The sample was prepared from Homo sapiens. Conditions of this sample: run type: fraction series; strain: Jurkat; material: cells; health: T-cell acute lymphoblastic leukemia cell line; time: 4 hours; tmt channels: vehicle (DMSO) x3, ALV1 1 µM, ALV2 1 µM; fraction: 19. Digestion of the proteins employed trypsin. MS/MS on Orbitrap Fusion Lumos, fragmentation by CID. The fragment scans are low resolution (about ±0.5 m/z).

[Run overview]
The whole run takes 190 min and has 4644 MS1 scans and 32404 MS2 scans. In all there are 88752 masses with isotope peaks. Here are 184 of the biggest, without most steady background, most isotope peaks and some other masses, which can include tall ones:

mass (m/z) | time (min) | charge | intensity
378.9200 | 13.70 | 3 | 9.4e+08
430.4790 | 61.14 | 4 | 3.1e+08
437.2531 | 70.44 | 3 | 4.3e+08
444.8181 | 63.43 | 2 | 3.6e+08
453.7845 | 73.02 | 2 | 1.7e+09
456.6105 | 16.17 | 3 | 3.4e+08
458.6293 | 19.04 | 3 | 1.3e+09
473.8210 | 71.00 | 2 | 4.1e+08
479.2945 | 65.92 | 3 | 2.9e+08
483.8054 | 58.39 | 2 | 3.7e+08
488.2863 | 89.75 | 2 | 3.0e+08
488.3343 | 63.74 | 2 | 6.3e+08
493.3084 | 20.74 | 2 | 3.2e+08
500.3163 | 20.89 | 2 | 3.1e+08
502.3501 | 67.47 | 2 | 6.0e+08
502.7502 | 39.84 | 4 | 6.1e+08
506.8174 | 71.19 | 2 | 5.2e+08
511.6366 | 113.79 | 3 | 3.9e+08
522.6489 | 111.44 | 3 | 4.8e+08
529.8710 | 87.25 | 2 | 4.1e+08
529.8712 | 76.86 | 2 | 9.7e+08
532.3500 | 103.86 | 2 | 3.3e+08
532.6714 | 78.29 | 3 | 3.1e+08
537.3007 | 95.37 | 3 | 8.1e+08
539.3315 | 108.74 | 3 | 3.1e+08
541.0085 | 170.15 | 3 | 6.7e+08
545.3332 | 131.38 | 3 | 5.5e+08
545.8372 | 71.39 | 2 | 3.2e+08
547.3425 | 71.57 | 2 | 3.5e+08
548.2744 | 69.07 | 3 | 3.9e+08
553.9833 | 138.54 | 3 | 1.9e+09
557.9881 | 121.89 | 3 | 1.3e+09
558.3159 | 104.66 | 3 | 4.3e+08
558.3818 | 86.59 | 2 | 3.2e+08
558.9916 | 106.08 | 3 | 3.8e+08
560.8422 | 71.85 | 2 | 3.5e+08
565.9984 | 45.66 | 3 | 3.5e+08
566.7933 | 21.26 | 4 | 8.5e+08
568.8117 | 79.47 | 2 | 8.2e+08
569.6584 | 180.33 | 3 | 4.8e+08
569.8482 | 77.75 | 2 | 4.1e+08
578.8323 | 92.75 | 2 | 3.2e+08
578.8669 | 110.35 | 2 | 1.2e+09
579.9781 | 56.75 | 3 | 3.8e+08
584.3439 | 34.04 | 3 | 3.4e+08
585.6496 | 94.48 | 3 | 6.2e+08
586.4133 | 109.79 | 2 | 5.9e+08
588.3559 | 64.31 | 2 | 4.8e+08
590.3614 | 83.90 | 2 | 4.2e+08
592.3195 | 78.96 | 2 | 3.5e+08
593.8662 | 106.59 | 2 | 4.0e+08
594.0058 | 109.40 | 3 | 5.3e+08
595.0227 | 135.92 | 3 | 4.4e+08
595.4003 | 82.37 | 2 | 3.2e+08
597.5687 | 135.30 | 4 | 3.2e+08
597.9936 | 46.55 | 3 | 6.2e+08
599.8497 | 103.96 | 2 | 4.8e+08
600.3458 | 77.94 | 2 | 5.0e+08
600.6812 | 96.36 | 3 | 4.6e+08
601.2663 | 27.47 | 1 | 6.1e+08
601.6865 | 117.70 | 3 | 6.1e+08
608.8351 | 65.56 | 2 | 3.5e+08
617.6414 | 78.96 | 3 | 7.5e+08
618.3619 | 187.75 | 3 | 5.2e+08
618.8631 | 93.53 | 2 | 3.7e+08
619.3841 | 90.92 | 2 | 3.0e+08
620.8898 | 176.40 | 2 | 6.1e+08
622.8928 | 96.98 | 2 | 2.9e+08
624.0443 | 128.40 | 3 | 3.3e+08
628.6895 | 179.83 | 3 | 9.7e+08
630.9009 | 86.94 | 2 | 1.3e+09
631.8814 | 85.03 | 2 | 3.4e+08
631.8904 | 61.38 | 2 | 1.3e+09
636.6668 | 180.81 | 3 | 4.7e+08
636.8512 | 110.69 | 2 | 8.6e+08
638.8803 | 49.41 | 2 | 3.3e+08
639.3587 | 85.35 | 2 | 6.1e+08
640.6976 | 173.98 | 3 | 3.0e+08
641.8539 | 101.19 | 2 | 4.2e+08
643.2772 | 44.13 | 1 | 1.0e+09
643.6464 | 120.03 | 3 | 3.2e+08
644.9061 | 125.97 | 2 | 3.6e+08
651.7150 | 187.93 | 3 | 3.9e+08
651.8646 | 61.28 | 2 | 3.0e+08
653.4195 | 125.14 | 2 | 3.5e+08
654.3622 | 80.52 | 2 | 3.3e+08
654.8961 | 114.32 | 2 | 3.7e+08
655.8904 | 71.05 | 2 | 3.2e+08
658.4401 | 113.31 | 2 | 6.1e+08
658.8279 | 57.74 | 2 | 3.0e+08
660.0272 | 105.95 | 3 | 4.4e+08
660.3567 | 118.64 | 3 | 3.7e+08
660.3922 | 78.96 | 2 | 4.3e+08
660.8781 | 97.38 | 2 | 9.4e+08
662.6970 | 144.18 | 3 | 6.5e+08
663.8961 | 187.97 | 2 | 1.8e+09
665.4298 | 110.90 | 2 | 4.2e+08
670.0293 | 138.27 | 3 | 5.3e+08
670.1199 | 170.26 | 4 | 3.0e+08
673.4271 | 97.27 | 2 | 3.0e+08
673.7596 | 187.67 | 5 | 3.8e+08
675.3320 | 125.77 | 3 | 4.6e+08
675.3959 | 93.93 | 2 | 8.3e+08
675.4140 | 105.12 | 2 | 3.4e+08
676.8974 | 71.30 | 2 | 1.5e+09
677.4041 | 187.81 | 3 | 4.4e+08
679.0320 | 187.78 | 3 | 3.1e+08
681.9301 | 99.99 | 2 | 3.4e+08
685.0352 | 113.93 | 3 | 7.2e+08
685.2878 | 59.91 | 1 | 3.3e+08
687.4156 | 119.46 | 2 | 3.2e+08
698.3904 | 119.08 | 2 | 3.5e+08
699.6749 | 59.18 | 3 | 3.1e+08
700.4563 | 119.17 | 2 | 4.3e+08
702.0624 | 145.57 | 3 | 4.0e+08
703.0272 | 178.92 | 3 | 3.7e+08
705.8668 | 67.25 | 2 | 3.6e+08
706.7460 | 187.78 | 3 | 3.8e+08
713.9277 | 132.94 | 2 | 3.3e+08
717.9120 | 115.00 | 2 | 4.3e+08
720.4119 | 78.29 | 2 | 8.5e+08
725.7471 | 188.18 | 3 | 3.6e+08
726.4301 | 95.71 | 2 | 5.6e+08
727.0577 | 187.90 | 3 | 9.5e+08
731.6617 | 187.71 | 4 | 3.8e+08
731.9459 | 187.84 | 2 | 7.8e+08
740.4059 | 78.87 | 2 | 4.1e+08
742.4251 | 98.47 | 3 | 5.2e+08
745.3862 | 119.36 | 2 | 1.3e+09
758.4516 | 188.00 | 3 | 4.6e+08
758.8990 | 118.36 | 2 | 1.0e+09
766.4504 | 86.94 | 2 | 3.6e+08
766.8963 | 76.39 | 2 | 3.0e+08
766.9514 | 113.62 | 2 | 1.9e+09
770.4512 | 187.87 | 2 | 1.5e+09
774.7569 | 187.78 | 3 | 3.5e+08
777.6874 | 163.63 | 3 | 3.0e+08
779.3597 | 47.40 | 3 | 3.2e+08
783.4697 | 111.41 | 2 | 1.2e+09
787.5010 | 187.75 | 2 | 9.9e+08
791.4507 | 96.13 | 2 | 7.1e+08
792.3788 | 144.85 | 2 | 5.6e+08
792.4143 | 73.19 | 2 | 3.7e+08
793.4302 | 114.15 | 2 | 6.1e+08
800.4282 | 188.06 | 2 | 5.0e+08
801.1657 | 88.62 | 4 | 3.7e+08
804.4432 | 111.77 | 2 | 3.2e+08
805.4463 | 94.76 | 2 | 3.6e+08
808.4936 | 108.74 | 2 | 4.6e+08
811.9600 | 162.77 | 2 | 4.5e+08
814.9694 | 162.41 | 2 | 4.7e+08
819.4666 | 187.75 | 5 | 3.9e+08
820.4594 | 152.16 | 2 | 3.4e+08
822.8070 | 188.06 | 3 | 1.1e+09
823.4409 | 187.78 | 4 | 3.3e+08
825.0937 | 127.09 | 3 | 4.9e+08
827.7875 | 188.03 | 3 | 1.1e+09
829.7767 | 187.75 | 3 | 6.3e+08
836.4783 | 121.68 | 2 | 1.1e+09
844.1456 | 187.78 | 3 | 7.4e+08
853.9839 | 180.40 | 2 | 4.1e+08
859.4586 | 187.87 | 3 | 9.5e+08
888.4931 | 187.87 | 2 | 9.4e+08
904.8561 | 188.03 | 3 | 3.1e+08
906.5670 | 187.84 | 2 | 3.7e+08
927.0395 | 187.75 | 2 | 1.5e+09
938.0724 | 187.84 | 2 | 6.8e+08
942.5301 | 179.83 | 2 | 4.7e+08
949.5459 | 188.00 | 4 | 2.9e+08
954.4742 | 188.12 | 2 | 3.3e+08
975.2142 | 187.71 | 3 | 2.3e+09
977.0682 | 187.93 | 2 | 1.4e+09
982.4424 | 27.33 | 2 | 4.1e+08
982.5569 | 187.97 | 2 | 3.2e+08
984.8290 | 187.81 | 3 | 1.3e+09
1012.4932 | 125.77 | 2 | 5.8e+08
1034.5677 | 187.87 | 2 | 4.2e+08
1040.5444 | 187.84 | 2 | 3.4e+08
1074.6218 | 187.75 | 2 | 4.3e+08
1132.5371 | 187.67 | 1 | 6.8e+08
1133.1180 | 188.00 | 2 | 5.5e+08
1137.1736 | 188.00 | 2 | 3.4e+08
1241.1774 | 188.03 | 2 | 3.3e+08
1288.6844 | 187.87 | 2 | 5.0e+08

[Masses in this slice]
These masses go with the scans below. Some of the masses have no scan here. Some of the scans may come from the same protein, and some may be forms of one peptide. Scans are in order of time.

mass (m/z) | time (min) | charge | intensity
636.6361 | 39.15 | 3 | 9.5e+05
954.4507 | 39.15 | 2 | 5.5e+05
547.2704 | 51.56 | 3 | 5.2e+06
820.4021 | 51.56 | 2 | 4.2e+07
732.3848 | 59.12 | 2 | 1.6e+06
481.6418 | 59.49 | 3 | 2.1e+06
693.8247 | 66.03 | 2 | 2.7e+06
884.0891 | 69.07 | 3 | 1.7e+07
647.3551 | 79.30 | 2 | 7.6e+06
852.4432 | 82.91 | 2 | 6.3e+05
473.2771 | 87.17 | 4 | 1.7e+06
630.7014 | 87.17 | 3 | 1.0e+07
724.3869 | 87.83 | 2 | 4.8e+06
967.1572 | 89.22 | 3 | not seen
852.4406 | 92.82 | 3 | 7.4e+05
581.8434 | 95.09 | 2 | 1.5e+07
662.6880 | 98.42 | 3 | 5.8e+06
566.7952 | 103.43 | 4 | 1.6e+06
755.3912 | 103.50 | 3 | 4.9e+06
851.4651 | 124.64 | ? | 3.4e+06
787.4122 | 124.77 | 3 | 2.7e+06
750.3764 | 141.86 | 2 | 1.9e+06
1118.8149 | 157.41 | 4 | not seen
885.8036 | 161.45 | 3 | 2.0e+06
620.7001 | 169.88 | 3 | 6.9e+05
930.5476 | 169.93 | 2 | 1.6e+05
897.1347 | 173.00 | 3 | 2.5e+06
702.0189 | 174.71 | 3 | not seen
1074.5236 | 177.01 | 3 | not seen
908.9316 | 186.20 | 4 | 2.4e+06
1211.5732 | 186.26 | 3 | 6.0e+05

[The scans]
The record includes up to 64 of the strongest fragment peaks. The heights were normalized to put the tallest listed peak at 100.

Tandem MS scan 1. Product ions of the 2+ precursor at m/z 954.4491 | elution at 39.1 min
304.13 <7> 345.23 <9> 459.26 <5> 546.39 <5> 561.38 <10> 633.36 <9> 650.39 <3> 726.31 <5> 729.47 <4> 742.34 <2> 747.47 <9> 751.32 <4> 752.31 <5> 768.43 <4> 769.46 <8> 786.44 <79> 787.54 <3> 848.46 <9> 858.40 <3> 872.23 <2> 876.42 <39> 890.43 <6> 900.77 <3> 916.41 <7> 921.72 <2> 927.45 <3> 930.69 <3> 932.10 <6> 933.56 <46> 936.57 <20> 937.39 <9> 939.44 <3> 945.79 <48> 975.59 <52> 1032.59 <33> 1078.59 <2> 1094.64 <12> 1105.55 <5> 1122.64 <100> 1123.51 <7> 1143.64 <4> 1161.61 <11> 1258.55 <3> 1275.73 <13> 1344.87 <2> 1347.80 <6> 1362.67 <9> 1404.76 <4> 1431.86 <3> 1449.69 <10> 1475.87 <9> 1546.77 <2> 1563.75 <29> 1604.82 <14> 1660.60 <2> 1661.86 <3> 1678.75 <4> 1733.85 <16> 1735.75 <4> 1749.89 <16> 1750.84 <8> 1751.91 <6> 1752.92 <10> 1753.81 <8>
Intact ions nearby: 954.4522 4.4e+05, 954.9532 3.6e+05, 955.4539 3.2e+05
Plausible peptides:
1) [TMT6plex]-DNSSNEVFPQGAEER 0.99
Peak identities: 304.13 is y2, 345.23 is b1, 459.26 is b2, 546.39 is b3, 561.38 is y5, 633.36 is b4, 729.47 is b5-H2O, 747.47 is b5, 768.43 is y7-H2O, 769.46 is y7-NH3, 786.44 is y7, 787.54 is y7 isotope, 848.46 is a6, 858.40 is b6-H2O, 876.42 is b6, 916.41 is y8-NH3, 933.56 is y8, 945.79 is parent-H2O^2+, 975.59 is b7, 1032.59 is y9, 1094.64 is a8, 1105.55 is b8-NH3, 1122.64 is b8, 1123.51 is b8 isotope, 1143.64 is y10-H2O, 1161.61 is y10, 1258.55 is y11-NH3, 1275.73 is y11, 1347.80 is b10, 1362.67 is y12, 1404.76 is b11, 1431.86 is y13-H2O, 1449.69 is y13, 1475.87 is b12, 1546.77 is y14-NH3, 1563.75 is y14, 1604.82 is b13, 1733.85 is b14

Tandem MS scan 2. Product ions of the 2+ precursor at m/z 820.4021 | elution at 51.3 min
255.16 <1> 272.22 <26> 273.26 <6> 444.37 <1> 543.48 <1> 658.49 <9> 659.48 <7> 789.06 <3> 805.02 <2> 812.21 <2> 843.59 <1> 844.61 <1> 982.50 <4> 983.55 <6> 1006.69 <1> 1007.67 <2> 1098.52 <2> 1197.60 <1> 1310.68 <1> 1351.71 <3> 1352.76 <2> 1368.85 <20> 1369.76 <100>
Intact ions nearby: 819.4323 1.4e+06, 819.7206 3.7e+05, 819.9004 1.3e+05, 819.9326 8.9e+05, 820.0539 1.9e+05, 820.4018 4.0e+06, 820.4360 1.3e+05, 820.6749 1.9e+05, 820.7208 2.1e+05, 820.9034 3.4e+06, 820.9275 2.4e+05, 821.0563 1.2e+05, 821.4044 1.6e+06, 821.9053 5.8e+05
Plausible peptides:
1) [TMT6plex]-TLVDNAYSC[Carbamidomethyl]DPR 0.99
Peak identities: 272.22 is y2, 444.37 is b2, 543.48 is b3, 658.49 is b4, 843.59 is b6, 982.50 is y8, 1006.69 is b7, 1351.71 is b10-NH3, 1352.76 is b10-NH3 isotope, 1368.85 is b10

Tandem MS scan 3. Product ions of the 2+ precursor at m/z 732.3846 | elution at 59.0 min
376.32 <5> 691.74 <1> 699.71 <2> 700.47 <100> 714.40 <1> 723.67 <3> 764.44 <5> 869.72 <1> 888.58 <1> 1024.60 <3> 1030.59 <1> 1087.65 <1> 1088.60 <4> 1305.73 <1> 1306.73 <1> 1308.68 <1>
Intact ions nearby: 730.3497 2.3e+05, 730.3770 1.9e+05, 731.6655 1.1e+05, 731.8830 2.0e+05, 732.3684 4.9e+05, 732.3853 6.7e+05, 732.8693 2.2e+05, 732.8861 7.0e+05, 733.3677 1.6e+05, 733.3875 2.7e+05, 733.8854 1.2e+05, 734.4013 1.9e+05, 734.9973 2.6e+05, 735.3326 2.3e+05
Plausible peptides:
1) [TMT6plex]-M[Oxidation]AQYSFDK[TMT6plex] 0.90
Peak identities: 376.32 is y1, 723.67 is parent-H2O^2+, 1088.60 is b7

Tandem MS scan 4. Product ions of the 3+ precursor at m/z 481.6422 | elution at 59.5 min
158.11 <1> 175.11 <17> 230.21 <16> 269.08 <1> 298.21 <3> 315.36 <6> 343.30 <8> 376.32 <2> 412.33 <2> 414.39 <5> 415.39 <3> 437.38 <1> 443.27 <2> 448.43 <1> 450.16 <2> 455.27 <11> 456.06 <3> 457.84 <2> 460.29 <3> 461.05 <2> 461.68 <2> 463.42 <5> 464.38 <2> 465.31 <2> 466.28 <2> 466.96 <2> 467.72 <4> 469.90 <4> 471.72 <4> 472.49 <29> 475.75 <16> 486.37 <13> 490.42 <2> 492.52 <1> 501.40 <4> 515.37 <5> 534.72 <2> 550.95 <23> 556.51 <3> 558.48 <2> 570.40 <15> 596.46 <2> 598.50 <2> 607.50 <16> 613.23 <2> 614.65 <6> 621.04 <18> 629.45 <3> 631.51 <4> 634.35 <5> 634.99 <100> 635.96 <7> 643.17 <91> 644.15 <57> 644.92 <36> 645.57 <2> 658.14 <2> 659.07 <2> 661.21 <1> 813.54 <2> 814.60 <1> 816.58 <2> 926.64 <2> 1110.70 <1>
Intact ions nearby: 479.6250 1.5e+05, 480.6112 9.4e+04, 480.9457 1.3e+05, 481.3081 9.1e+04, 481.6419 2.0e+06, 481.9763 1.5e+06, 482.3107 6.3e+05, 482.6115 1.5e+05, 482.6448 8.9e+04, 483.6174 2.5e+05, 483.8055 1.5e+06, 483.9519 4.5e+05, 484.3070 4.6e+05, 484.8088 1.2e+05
Plausible peptides:
1) [TMT6plex]-LASLK[TMT6plex]PAER 0.99
Peak identities: 175.11 is y1, 315.36 is a1, 343.30 is b1, 414.39 is b2, 455.27 is y4-NH3, 475.75 is parent-H2O^3+, 486.37 is b5^2+, 501.40 is b3, 515.37 is y7^2+, 550.95 is y8^2+, 570.40 is b7^2+, 614.65 is b4, 634.99 is b8^2+

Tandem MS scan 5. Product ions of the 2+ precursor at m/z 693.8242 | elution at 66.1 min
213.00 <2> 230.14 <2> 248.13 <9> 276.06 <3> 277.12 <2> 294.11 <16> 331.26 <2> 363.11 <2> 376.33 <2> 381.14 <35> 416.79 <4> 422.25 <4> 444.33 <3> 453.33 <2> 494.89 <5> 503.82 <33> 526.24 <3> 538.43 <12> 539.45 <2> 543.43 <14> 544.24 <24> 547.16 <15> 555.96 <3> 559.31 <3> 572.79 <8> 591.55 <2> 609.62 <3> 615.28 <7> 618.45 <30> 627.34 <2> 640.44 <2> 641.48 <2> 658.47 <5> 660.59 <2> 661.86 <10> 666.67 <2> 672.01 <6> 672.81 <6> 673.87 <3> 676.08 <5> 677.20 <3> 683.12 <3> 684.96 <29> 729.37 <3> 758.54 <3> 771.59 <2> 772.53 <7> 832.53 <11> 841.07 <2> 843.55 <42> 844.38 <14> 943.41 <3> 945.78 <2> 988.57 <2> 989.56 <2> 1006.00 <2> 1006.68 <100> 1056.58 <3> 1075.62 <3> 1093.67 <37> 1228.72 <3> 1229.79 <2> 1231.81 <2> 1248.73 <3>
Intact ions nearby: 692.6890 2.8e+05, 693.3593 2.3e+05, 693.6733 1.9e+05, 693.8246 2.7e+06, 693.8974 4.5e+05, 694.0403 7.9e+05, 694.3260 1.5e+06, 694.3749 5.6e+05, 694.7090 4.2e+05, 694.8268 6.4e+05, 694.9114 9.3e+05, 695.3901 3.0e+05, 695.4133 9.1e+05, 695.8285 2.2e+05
Relative to scan 2, this peptide measures about 253.16 Da lighter. Recurring here: that scan's b2, b3, b4, b6 and b7. Moved by the same mass: that scan's y8 to 729.37 (y6 here).
Plausible peptides:
1) [TMT6plex]-TLVDNAYSC[Carbamidomethyl]D 0.99
Peak identities: 276.06 is y2-H2O, 294.11 is y2, 331.26 is b1, 381.14 is y3, 444.33 is b2, 526.24 is y4-H2O, 543.43 is b3, 544.24 is y4, 615.28 is y5, 640.44 is b4-H2O, 658.47 is b4, 684.96 is parent-H2O^2+, 729.37 is y6, 772.53 is b5, 843.55 is b6, 844.38 is y7, 943.41 is y8, 988.57 is b7-H2O, 989.56 is b7-NH3, 1006.68 is b7, 1056.58 is y9, 1075.62 is b8-H2O, 1093.67 is b8

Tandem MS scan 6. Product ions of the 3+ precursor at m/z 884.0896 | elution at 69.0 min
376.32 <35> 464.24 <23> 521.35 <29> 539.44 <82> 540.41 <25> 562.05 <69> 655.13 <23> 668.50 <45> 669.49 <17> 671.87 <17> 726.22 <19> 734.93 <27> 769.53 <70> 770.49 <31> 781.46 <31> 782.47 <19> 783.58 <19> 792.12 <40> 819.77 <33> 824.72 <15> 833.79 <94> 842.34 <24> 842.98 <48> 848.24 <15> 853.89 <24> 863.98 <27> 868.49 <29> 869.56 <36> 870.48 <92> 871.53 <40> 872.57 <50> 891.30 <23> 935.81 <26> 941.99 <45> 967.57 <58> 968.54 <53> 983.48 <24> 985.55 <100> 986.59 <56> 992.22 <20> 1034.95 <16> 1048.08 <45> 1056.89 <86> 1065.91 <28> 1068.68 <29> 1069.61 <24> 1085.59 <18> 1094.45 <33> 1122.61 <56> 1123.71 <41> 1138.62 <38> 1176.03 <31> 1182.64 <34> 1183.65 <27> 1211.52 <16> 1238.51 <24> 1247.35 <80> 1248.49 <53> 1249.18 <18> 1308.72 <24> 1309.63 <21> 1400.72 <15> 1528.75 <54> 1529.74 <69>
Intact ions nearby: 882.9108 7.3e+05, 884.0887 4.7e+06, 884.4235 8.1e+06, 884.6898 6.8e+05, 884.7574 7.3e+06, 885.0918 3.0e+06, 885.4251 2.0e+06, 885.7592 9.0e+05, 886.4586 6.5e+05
Plausible peptides:
1) [TMT6plex]-AYGPYSVTNC[Carbamidomethyl]GEHDTTEYK[TMT6plex] 0.99
Peak identities: 376.32 is y1, 464.24 is b2, 521.35 is b3, 539.44 is y2, 540.41 is y2 isotope, 562.05 is y12^3+ or y7^2+, 655.13 is y9^2+, 668.50 is y3, 669.49 is y3 isotope, 671.87 is b10^2+, 734.93 is y10^2+, 769.53 is y4, 770.49 is y4 isotope, 781.46 is b5, 782.47 is b5 isotope, 792.12 is y11^2+, 842.34 is y12^2+, 868.49 is b6, 870.48 is y5, 871.53 is y5 isotope, 935.81 is y14^2+, 967.57 is b7, 985.55 is y6, 986.59 is y6 isotope, 992.22 is b16^2+, 1065.91 is y16^2+, 1068.68 is b8, 1069.61 is b8 isotope, 1094.45 is y17^2+, 1122.61 is y7, 1123.71 is y7 isotope, 1182.64 is b9, 1183.65 is b9 isotope, 1308.72 is y9, 1309.63 is y9 isotope, 1528.75 is b12

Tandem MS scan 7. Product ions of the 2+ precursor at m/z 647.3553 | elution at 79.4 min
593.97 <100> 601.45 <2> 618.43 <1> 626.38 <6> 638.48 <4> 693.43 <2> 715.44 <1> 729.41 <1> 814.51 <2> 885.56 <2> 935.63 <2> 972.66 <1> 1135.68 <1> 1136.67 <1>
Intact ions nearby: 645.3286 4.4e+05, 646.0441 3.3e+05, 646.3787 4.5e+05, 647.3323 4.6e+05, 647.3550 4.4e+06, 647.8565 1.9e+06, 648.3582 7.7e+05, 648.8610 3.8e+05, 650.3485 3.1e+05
Plausible peptides:
1) [TMT6plex]-ELENVASFR 0.90
Peak identities: 638.48 is parent-H2O^2+, 715.44 is b4, 814.51 is b5, 885.56 is b6

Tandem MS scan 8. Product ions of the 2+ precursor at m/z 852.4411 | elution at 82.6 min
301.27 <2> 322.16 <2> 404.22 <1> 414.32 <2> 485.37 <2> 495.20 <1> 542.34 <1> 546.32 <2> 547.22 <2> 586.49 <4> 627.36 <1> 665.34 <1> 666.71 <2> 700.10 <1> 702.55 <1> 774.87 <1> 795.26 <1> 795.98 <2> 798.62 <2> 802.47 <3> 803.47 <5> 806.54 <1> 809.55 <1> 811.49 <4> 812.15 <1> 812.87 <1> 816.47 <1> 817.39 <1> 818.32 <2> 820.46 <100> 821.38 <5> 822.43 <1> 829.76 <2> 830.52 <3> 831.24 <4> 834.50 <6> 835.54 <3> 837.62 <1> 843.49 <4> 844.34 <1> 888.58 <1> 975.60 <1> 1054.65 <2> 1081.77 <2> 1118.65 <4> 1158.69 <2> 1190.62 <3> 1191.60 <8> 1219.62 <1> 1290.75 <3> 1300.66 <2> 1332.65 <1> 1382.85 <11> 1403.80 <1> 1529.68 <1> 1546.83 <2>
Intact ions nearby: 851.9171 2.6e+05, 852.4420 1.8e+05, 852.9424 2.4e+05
Plausible peptides:
1) [TMT6plex]-AIATPNQGVWDM[Oxidation]R 0.90
Peak identities: 485.37 is b3, 586.49 is b4, 843.49 is parent-H2O^2+, 1081.77 is b9, 1118.65 is y9, 1290.75 is y11, 1382.85 is b11

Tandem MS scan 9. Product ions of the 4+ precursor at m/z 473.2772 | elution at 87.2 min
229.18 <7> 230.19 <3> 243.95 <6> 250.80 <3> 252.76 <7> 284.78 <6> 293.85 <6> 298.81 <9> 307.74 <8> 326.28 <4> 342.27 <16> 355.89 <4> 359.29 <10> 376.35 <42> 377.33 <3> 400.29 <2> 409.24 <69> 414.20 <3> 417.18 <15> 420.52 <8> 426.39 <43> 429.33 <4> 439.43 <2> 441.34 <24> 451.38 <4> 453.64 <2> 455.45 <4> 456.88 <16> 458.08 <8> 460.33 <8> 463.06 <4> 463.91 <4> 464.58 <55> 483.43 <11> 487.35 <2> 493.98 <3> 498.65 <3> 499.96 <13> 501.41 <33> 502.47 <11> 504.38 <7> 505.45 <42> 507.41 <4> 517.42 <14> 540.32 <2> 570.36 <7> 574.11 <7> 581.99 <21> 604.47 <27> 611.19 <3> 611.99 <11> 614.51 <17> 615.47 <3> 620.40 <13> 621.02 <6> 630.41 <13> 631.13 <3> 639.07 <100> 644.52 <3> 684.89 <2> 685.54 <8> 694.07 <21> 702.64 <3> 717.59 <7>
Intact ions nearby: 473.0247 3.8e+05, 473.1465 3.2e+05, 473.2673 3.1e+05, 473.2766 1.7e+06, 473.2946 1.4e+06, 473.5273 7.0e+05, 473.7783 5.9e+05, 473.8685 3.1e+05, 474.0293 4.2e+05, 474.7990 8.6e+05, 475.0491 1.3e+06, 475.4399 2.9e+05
Plausible peptides:
1) [TMT6plex]-LGTINERPEFQK[TMT6plex] 0.99
Peak identities: 359.29 is y1-NH3, 376.35 is y1, 377.33 is y1 isotope, 400.29 is b2, 420.52 is b6-H2O^2+ or y8-H2O^3+, 426.39 is y8^3+, 483.43 is b3-H2O, 501.41 is b3, 502.47 is b3 isotope, 504.38 is y2, 517.42 is y6^2+, 581.99 is y7^2+, 614.51 is b4, 615.47 is b4 isotope, 620.40 is b9^2+, 639.07 is y8^2+, 694.07 is b10^2+

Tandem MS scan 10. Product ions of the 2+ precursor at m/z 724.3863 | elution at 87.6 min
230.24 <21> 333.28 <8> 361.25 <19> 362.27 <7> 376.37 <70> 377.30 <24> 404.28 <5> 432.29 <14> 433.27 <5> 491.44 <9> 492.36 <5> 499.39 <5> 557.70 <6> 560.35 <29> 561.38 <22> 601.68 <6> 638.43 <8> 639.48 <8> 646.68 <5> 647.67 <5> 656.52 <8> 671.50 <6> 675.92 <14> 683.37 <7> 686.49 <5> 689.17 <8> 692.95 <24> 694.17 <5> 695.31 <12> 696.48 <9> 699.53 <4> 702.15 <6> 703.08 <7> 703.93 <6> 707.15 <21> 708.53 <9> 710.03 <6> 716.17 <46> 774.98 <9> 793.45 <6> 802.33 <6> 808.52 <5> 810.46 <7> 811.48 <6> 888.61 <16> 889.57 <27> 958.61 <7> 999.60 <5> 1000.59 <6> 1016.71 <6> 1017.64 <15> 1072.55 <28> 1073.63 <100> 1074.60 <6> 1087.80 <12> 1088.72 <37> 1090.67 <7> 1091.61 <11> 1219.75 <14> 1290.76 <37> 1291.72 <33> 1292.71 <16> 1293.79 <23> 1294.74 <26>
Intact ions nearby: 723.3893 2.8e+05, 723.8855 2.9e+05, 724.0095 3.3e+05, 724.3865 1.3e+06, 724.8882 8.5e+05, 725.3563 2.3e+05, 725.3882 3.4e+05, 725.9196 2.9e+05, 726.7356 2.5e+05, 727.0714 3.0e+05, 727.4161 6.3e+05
Plausible peptides:
1) [TMT6plex]-MAQYSFDK[TMT6plex] 0.99
Peak identities: 333.28 is a1, 361.25 is b1, 362.27 is b1 isotope, 376.37 is y1, 377.30 is y1 isotope, 404.28 is a2, 432.29 is b2, 433.27 is b2 isotope, 491.44 is y2, 560.35 is b3, 638.43 is y3, 793.45 is b5-NH3, 810.46 is b5, 888.61 is y5, 999.60 is y6-NH3, 1016.71 is y6, 1072.55 is b7, 1087.80 is y7

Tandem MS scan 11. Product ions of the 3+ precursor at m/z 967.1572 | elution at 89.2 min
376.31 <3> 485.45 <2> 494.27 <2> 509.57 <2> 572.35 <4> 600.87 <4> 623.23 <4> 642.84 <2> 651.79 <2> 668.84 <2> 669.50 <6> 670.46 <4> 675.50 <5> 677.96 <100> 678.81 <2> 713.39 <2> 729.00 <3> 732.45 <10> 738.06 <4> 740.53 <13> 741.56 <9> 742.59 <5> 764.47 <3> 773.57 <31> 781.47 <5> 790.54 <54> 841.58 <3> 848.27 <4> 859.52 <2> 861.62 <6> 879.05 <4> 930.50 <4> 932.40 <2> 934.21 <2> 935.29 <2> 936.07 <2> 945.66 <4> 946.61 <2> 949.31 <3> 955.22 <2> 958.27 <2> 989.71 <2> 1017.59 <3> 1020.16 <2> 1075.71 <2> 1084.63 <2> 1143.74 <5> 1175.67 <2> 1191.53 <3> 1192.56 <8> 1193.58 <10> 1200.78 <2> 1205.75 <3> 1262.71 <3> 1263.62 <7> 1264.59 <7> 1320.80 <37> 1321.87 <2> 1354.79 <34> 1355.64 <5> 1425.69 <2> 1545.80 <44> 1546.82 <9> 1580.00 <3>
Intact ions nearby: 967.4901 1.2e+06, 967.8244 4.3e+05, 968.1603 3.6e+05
Plausible peptides:
1) [TMT6plex]-ALASGTEASSTDPGAPGGPGGAEGPMAK[TMT6plex] 0.99
Peak identities: 376.31 is y1, 485.45 is b3, 600.87 is y11^2+, 675.50 is y4, 677.96 is y13^2+, 729.00 is b14-H2O^2+, 732.45 is y5, 738.06 is b14^2+, 764.47 is b15-H2O^2+, 773.57 is b15^2+, 790.54 is y16^2+, 848.27 is y17^2+, 859.52 is b7, 861.62 is y6, 879.05 is b18^2+, 930.50 is b8, 932.40 is y7, 1017.59 is b9, 1020.16 is b22^2+, 1084.63 is b23^2+, 1143.74 is y10, 1205.75 is b11, 1262.71 is b27^2+, 1320.80 is b12, 1321.87 is b12 isotope, 1354.79 is y13, 1355.64 is y13 isotope, 1545.80 is b15, 1546.82 is b15 isotope, 1580.00 is y16

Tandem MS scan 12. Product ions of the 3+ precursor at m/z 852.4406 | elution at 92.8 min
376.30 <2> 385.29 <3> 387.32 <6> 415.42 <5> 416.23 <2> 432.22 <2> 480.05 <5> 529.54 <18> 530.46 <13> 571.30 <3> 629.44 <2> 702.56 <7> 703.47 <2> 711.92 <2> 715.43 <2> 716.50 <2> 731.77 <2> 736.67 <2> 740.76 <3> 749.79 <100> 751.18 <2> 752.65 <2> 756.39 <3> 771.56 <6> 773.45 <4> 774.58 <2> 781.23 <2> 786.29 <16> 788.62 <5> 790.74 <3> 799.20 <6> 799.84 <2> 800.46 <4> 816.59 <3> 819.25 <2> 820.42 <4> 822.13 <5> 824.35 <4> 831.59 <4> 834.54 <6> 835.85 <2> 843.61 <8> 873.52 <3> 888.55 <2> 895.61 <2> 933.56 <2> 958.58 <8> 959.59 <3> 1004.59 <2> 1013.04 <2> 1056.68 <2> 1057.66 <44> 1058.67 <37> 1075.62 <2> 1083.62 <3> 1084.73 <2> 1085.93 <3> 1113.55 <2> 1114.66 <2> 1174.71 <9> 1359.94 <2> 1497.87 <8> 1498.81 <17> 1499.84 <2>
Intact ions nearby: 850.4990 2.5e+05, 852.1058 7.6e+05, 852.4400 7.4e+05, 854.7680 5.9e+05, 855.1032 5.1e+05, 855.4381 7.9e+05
Plausible peptides:
1) [TMT6plex]-VQGGMAGQVPPGYSTGGGGGPQPLR at M+1 0.90
Peak identities: 385.29 is y3, 529.54 is b9^2+, 571.30 is b4, 702.56 is b5, 703.47 is b5 isotope, 749.79 is y16^2+, 756.39 is b6-NH3, 773.45 is b6, 774.58 is b6 isotope, 799.20 is y17^2+, 895.61 is y10, 958.58 is b8, 959.59 is b8 isotope, 1057.66 is b9, 1058.67 is b9 isotope, 1083.62 is y12, 1084.73 is y12 isotope, 1497.87 is y16

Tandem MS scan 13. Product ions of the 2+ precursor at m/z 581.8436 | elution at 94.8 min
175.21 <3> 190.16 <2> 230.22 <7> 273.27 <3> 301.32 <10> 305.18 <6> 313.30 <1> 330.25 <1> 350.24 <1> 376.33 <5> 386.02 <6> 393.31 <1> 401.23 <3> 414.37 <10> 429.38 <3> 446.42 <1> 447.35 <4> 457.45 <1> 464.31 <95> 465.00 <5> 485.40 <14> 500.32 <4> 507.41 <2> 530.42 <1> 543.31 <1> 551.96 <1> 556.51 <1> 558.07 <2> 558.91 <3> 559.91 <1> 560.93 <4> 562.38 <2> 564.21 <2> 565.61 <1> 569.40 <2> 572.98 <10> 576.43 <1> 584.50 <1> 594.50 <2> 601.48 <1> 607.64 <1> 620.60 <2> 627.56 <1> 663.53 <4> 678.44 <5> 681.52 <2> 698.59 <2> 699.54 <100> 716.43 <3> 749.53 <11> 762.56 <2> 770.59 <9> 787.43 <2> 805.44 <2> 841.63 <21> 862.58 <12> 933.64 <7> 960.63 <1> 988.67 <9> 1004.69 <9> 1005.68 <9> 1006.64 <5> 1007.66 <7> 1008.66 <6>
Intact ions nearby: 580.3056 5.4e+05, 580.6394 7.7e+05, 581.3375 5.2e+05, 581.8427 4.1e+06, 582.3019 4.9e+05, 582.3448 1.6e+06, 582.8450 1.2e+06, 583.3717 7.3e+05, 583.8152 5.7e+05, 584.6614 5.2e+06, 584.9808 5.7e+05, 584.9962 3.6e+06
Plausible peptides:
1) [TMT6plex]-ALAVDAAFR 0.99
Peak identities: 175.21 is y1, 273.27 is a1, 301.32 is b1, 305.18 is y2-NH3, 376.33 is y3-NH3, 414.37 is b2, 447.35 is y4-NH3, 464.31 is y4, 485.40 is b3, 572.98 is parent-H2O^2+, 678.44 is y6, 699.54 is b5, 749.53 is y7, 770.59 is b6, 841.63 is b7, 862.58 is y8, 988.67 is b8

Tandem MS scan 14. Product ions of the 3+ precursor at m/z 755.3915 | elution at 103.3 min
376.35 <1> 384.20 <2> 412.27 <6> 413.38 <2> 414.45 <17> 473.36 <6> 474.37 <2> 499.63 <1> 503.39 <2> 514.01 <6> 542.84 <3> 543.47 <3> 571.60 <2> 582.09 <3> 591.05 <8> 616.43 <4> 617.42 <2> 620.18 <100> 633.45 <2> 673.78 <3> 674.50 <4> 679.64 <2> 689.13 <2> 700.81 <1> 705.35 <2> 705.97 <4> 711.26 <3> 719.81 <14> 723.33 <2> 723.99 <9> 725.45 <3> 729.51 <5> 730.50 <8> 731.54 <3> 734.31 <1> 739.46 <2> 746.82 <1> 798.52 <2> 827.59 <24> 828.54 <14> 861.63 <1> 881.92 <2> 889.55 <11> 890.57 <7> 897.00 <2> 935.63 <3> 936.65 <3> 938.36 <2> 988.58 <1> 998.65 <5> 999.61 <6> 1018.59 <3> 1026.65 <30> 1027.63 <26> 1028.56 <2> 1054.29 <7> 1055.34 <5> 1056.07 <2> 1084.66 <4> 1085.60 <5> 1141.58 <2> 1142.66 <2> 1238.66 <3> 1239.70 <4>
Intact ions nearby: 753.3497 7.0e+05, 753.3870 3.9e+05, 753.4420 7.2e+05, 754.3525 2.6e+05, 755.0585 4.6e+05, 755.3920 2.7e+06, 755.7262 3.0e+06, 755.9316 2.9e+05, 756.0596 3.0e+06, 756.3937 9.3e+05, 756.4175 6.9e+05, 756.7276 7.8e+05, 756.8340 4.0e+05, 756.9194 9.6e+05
Plausible peptides:
1) [TMT6plex]-C[Carbamidomethyl]LLLC[Carbamidomethyl]HPGPC[Carbamidomethyl]PPC[Carbamidomethyl]PK[TMT6plex] 0.99
Peak identities: 376.35 is y1, 414.45 is y5^2+, 473.36 is y2, 474.37 is y2 isotope, 503.39 is b2, 542.84 is y7^2+, 571.60 is y8^2+, 591.05 is b8^2+, 620.18 is y9^2+, 633.45 is y3, 719.81 is b10^2+, 729.51 is b4, 730.50 is y4, 731.54 is y4 isotope, 827.59 is y5, 828.54 is y5 isotope, 889.55 is b5, 890.57 is b5 isotope, 998.65 is a6, 1026.65 is b6, 1084.66 is y7, 1141.58 is y8, 1238.66 is y9

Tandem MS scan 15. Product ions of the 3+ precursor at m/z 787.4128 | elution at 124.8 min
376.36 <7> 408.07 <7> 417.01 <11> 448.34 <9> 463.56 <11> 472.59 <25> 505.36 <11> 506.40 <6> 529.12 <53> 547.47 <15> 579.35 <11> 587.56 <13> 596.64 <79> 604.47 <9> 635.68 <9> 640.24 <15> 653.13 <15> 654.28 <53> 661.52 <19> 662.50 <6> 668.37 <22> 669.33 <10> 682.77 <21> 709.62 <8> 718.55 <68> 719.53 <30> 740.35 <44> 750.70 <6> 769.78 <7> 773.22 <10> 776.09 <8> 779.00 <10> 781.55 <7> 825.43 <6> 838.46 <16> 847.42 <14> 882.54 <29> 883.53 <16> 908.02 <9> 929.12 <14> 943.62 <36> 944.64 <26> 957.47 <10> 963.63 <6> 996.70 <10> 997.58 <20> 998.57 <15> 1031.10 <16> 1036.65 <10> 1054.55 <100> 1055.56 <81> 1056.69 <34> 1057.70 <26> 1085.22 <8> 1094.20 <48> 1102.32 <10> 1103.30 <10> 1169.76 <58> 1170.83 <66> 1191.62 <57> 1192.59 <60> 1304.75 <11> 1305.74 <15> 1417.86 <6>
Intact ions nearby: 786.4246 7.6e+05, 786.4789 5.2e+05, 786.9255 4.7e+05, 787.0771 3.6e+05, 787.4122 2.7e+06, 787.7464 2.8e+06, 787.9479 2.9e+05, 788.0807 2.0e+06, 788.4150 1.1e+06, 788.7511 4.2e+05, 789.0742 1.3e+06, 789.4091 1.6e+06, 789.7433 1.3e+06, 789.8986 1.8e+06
Plausible peptides:
1) [TMT6plex]-AFVGGGPQLLHGDTIYSGADR 0.99
Peak identities: 448.34 is b2, 505.36 is y5, 529.12 is b9^2+, 547.47 is b3, 596.64 is y11^2+, 604.47 is b4, 653.13 is y12^2+, 654.28 is b11^2+, 661.52 is b5, 662.50 is b5 isotope, 668.37 is y6, 669.33 is y6 isotope, 682.77 is b12^2+, 709.62 is y13^2+, 718.55 is b6, 719.53 is b6 isotope, 740.35 is b13^2+, 847.42 is b15^2+, 882.54 is y8, 883.53 is y8 isotope, 943.62 is b8, 944.64 is b8 isotope, 957.47 is y19^2+, 997.58 is y9, 998.57 is y9 isotope, 1054.55 is y10, 1055.56 is y10 isotope, 1169.76 is b10, 1191.62 is y11, 1304.75 is y12, 1417.86 is y13

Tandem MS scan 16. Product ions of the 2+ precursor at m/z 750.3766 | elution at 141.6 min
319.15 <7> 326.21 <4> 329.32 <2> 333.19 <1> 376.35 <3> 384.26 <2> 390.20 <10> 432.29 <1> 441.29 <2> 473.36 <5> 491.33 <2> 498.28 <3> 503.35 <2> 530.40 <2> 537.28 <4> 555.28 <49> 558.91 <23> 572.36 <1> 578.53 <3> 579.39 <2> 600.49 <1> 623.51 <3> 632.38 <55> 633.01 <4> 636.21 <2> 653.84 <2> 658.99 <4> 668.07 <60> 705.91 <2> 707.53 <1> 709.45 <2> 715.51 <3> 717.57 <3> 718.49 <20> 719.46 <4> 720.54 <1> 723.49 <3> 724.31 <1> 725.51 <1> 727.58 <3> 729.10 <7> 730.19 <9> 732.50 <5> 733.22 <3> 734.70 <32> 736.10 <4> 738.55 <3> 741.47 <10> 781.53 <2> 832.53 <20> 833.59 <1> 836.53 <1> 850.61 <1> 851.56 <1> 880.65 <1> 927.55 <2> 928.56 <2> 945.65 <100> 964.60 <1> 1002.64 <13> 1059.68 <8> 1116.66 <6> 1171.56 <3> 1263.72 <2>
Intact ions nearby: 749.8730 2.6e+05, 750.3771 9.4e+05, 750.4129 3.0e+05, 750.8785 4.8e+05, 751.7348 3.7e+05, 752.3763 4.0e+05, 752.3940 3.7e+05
Plausible peptides:
1) [TMT6plex]-VNEM[Oxidation]IIGGGMAY 0.99
Peak identities: 329.32 is b1, 384.26 is y3, 441.29 is y4, 498.28 is y5, 537.28 is y6-H2O, 555.28 is y6, 719.46 is b4, 720.54 is b4 isotope, 741.47 is parent-H2O^2+, 781.53 is y8, 832.53 is b5, 833.59 is b5 isotope, 945.65 is b6, 1002.64 is b7, 1059.68 is b8, 1116.66 is b9, 1171.56 is y11

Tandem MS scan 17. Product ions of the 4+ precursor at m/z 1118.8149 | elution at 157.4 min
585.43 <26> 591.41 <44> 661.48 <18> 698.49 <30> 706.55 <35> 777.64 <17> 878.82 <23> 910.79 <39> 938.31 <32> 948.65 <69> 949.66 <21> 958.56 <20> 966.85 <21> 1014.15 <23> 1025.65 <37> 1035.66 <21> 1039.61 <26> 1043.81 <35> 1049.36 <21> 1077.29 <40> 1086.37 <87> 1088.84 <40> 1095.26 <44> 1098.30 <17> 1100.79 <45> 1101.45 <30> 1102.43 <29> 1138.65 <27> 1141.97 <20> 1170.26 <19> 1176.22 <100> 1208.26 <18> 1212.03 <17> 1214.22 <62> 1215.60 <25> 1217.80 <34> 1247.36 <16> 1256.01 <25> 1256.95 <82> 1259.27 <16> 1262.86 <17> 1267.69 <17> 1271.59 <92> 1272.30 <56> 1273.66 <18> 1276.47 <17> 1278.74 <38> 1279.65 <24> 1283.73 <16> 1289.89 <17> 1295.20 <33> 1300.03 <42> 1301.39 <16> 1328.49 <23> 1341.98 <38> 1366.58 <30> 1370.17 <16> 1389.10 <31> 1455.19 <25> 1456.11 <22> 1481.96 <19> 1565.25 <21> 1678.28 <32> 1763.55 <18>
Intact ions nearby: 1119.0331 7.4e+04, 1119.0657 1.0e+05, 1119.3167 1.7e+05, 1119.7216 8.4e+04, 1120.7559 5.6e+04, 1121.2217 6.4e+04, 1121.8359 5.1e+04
Plausible peptides: none found

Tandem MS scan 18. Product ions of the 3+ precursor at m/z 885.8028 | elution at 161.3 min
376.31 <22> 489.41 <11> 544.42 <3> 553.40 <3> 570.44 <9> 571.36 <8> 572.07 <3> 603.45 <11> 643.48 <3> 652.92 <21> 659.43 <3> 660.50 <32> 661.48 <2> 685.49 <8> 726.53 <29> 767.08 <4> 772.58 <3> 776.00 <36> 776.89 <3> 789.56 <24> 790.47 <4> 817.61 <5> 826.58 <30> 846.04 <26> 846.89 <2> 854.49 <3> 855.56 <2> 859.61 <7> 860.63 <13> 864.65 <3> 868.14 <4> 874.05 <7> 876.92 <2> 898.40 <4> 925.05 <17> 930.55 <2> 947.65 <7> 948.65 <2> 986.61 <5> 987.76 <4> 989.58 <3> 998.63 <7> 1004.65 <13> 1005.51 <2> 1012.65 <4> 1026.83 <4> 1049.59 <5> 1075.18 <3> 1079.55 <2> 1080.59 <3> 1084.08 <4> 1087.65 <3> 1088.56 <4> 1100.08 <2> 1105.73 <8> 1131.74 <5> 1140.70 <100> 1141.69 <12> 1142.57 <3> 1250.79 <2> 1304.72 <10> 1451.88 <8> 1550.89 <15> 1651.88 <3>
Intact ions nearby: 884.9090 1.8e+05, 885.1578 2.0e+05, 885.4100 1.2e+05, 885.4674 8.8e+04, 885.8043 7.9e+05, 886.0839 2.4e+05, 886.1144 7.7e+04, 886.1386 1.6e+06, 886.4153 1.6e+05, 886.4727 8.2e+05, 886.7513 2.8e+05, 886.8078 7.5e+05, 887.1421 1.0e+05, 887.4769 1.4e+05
Plausible peptides:
1) [TMT6plex]-AVAVDPTEEYFVTGSAEGNIK[TMT6plex] 0.99
Peak identities: 376.31 is y1, 489.41 is y2, 570.44 is b4, 603.45 is y3, 643.48 is y4-NH3, 652.92 is b10^2+, 660.50 is y4, 661.48 is y4 isotope, 685.49 is b5, 726.53 is b11^2+, 767.08 is b12-H2O^2+, 772.58 is y5-NH3, 776.00 is b12^2+, 789.56 is y5, 790.47 is y5 isotope, 817.61 is b13-H2O^2+, 826.58 is b13^2+, 846.04 is b14-H2O^2+, 860.63 is y6, 925.05 is b16-H2O^2+, 930.55 is y7-NH3, 947.65 is y7, 948.65 is y7 isotope, 989.58 is b17-H2O^2+, 998.63 is b17^2+, 1004.65 is y8, 1005.51 is y8 isotope, 1012.65 is b8, 1075.18 is b19-H2O^2+, 1087.65 is y9-H2O, 1105.73 is y9, 1131.74 is b20-H2O^2+, 1140.70 is b20^2+, 1304.72 is b10, 1451.88 is b11, 1550.89 is b12, 1651.88 is b13

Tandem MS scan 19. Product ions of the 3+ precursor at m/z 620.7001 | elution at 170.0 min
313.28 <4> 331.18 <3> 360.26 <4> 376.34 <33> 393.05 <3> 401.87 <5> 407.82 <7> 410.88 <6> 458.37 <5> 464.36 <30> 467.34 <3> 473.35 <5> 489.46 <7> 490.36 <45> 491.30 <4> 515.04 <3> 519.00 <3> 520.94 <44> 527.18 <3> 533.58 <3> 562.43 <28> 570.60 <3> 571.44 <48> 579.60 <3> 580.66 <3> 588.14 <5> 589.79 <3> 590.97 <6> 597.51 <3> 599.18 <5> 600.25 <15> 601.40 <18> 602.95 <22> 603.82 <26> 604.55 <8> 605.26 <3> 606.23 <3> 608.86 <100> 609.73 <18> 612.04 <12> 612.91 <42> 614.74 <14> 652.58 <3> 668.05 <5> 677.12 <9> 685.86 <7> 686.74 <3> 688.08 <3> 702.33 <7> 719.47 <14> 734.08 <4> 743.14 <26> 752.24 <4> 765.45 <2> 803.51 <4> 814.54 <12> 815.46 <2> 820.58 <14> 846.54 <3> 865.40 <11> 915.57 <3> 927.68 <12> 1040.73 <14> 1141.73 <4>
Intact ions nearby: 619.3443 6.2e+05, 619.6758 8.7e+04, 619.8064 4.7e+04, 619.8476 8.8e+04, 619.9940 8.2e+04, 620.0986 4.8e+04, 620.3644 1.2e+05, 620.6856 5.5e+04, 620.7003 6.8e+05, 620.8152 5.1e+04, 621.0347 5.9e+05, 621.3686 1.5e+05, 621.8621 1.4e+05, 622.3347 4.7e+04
Plausible peptides:
1) [TMT6plex]-VADVEALLTTQNK[TMT6plex] 0.99
Peak identities: 360.26 is y4^2+, 376.34 is y1, 407.82 is b6^2+, 464.36 is b7^2+, 467.34 is y6^2+, 473.35 is y2-NH3, 490.36 is y2, 491.30 is y2 isotope, 520.94 is b8^2+, 562.43 is b9-H2O^2+, 571.44 is b9^2+, 601.40 is y3-NH3, 612.91 is b10-H2O^2+, 677.12 is b11-H2O^2+, 719.47 is y4, 743.14 is b12^2+, 803.51 is y5-NH3, 814.54 is b6, 815.46 is b6 isotope, 820.58 is y5, 927.68 is b7, 1040.73 is b8, 1141.73 is b9

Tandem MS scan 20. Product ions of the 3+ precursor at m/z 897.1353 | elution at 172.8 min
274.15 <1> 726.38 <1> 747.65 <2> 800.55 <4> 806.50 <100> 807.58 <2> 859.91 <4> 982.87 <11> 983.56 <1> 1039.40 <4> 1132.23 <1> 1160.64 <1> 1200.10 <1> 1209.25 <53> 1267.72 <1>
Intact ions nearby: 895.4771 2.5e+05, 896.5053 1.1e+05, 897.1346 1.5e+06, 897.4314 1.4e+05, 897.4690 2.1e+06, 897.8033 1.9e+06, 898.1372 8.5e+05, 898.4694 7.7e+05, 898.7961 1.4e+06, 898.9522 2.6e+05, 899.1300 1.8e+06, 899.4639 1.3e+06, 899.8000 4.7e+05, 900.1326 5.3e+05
Plausible peptides:
1) LC[Carbamidomethyl]PGGQLPFLLYGTEVHTDTNK[TMT6plex] 0.60
Peak identities: 274.15 is b2, 726.38 is b7, 806.50 is y20^3+ or b8-NH3, 982.87 is y15^2+, 1039.40 is y16^2+

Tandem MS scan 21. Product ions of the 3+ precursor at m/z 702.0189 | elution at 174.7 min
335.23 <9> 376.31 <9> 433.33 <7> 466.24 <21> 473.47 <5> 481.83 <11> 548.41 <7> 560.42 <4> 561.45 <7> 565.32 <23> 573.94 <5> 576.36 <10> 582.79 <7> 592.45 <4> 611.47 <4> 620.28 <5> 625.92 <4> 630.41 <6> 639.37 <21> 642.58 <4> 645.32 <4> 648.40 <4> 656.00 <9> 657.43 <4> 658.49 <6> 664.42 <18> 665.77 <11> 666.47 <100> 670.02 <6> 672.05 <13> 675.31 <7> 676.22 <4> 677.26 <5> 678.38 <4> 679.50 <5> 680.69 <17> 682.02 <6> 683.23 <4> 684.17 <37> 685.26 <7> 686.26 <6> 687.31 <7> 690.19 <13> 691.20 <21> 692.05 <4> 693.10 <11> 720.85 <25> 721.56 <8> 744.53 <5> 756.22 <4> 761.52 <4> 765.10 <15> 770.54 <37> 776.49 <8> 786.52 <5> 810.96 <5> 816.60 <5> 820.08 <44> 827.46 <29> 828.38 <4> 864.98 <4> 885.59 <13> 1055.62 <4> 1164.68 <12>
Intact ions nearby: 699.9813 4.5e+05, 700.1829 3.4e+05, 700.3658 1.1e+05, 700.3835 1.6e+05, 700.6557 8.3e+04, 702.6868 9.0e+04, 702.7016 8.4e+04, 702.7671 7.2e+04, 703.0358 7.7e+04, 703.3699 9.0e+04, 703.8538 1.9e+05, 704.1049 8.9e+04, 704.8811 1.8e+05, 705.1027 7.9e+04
Plausible peptides:
1) [TMT6plex]-AFISGAGESDIYVVMC[Carbamidomethyl]R 0.99
Peak identities: 335.23 is y2, 466.24 is y3, 481.83 is b8^2+, 561.45 is b3, 565.32 is y4, 639.37 is b11^2+, 648.40 is b4, 656.00 is y11-H2O^2+, 664.42 is y5, 720.85 is b12^2+, 770.54 is b13^2+, 776.49 is b6, 820.08 is b14^2+, 827.46 is y6, 828.38 is y6 isotope, 885.59 is b15^2+, 1055.62 is y8, 1164.68 is b10

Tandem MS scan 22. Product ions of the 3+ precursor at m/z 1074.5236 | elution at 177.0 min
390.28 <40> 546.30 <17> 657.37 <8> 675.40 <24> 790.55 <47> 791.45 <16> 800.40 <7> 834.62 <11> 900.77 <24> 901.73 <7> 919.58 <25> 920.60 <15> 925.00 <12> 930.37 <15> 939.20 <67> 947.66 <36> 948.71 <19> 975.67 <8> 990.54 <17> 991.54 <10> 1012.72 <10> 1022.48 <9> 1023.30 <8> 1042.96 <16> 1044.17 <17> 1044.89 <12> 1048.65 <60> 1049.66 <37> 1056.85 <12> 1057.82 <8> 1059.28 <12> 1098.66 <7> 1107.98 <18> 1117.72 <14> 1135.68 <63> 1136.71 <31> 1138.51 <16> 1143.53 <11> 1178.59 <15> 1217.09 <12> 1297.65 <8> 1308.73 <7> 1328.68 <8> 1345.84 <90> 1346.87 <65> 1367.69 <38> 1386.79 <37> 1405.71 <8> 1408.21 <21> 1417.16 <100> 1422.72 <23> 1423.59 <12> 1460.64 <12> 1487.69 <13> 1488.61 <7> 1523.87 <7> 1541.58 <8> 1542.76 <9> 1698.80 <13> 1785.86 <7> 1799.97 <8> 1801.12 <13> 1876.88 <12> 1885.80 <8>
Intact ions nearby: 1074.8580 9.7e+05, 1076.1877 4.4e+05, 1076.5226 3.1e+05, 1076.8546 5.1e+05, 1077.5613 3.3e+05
Plausible peptides:
1) [TMT6plex]-VLDNYLTSPLPEEVDETSAEDEGVSQR 0.99
Peak identities: 390.28 is y3, 546.30 is y5, 657.37 is y6-H2O, 675.40 is y6, 790.55 is y7, 791.45 is y7 isotope, 834.62 is b5, 900.77 is b14^2+, 919.58 is y8 or a6, 939.20 is y17^2+, 947.66 is b6, 948.71 is b6 isotope, 990.54 is y9, 991.54 is y9 isotope, 1022.48 is b16^2+, 1044.17 is y19^2+, 1048.65 is b7, 1049.66 is b7 isotope, 1117.72 is b8-H2O, 1135.68 is b8, 1136.71 is b8 isotope, 1138.51 is y21^2+, 1178.59 is y11, 1217.09 is b20^2+, 1328.68 is b10-NH3, 1345.84 is b10, 1346.87 is b10 isotope, 1417.16 is b24^2+, 1422.72 is y13, 1423.59 is y13 isotope, 1460.64 is b25^2+, 1799.97 is b14, 1876.88 is y17

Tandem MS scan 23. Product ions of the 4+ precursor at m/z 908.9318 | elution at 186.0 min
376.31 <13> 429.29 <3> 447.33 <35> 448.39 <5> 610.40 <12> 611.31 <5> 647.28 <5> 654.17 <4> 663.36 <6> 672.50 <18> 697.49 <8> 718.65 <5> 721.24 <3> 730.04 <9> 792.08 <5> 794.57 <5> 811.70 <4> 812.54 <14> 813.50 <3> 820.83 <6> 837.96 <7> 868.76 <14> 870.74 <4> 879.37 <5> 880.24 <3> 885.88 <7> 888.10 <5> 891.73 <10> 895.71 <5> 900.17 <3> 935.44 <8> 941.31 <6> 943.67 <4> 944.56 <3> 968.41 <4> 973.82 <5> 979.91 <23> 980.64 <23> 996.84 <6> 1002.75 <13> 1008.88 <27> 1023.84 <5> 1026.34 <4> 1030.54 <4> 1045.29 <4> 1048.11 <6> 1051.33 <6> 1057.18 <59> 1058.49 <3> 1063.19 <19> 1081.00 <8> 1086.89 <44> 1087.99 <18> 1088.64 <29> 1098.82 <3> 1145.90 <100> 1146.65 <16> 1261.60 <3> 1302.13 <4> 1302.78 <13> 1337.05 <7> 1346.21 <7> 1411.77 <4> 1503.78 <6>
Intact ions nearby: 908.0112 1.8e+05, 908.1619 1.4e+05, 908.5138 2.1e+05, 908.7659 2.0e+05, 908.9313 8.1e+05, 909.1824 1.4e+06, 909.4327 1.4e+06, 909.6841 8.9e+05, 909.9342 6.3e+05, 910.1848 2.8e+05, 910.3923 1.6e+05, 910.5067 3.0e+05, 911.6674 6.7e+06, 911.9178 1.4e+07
Plausible peptides:
1) [TMT6plex]-AAFFVTLDETEEGYRSEDPDTSMDSYAK[TMT6plex] 0.99
Peak identities: 376.31 is y1, 447.33 is y2, 448.39 is y2 isotope, 610.40 is y3, 611.31 is y3 isotope, 672.50 is y10^2+, 697.49 is y4, 730.04 is y11^2+, 812.54 is y5, 813.50 is y5 isotope, 837.96 is y13^2+, 943.67 is y6, 979.91 is b15^2+, 1030.54 is y7, 1145.90 is b18^2+, 1302.13 is b21^2+

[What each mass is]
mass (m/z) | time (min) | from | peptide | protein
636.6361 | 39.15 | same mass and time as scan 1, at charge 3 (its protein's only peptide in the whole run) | [TMT6plex]-DNSSNEVFPQGAEER | VEZT (rests on one peptide)
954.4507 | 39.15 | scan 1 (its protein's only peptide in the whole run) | [TMT6plex]-DNSSNEVFPQGAEER | VEZT (rests on one peptide)
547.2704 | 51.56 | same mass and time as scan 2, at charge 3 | [TMT6plex]-TLVDNAYSC[Carbamidomethyl]DPR | DNAJC2
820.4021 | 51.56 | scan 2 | [TMT6plex]-TLVDNAYSC[Carbamidomethyl]DPR | DNAJC2
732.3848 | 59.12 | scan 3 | [TMT6plex]-M[Oxidation]AQYSFDK[TMT6plex] | HEATR5B
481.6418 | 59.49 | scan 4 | [TMT6plex]-LASLK[TMT6plex]PAER | VPS18
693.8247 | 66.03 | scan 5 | [TMT6plex]-TLVDNAYSC[Carbamidomethyl]D | DNAJC2
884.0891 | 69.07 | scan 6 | [TMT6plex]-AYGPYSVTNC[Carbamidomethyl]GEHDTTEYK[TMT6plex] | PTPN6
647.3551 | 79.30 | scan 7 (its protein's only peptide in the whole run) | [TMT6plex]-ELENVASFR | MTMR4 (rests on one peptide)
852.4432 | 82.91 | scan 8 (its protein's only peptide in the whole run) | [TMT6plex]-AIATPNQGVWDM[Oxidation]R | AGO1 (rests on one peptide)
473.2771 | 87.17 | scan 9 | [TMT6plex]-LGTINERPEFQK[TMT6plex] | PAN3
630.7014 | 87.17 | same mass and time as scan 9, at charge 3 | [TMT6plex]-LGTINERPEFQK[TMT6plex] | PAN3
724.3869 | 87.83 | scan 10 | [TMT6plex]-MAQYSFDK[TMT6plex] | HEATR5B
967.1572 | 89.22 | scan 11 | [TMT6plex]-ALASGTEASSTDPGAPGGPGGAEGPMAK[TMT6plex] | UBE2S
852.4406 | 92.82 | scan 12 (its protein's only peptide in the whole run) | [TMT6plex]-VQGGMAGQVPPGYSTGGGGGPQPLR at M+1 | PYGO2 (rests on one peptide)
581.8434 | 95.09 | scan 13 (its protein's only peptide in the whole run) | [TMT6plex]-ALAVDAAFR | SAC3D1 (rests on one peptide)
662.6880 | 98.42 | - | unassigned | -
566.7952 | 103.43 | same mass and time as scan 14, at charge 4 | [TMT6plex]-C[Carbamidomethyl]LLLC[Carbamidomethyl]HPGPC[Carbamidomethyl]PPC[Carbamidomethyl]PK[TMT6plex] | NFXL1
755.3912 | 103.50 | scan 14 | [TMT6plex]-C[Carbamidomethyl]LLLC[Carbamidomethyl]HPGPC[Carbamidomethyl]PPC[Carbamidomethyl]PK[TMT6plex] | NFXL1
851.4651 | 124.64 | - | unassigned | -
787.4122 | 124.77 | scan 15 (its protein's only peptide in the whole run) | [TMT6plex]-AFVGGGPQLLHGDTIYSGADR | B9D2 (rests on one peptide)
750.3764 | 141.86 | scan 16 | [TMT6plex]-VNEM[Oxidation]IIGGGMAY | PGK2
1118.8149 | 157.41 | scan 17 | unassigned | -
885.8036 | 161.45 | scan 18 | [TMT6plex]-AVAVDPTEEYFVTGSAEGNIK[TMT6plex] | DMXL1
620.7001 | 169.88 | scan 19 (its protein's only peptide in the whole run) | [TMT6plex]-VADVEALLTTQNK[TMT6plex] | NDST2 (rests on one peptide)
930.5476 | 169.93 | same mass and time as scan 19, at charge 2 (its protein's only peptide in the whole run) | [TMT6plex]-VADVEALLTTQNK[TMT6plex] | NDST2 (rests on one peptide)
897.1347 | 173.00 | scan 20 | LC[Carbamidomethyl]PGGQLPFLLYGTEVHTDTNK[TMT6plex] (uncertain) | CLIC1, if the peptide is right
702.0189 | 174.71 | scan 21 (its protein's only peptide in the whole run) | [TMT6plex]-AFISGAGESDIYVVMC[Carbamidomethyl]R | ACAD8 (rests on one peptide)
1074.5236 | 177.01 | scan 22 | [TMT6plex]-VLDNYLTSPLPEEVDETSAEDEGVSQR | CLIC1
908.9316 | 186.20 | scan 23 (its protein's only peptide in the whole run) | [TMT6plex]-AAFFVTLDETEEGYRSEDPDTSMDSYAK[TMT6plex] | CPT1A (rests on one peptide)
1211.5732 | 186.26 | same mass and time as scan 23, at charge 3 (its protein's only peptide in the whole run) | [TMT6plex]-AAFFVTLDETEEGYRSEDPDTSMDSYAK[TMT6plex] | CPT1A (rests on one peptide)

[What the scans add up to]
- Scans 2 and 5: 2 peptides of DnaJ homolog subfamily C member 2 (DNAJC2, Q99543). These scans cover residues 268-279 of its 621 residues.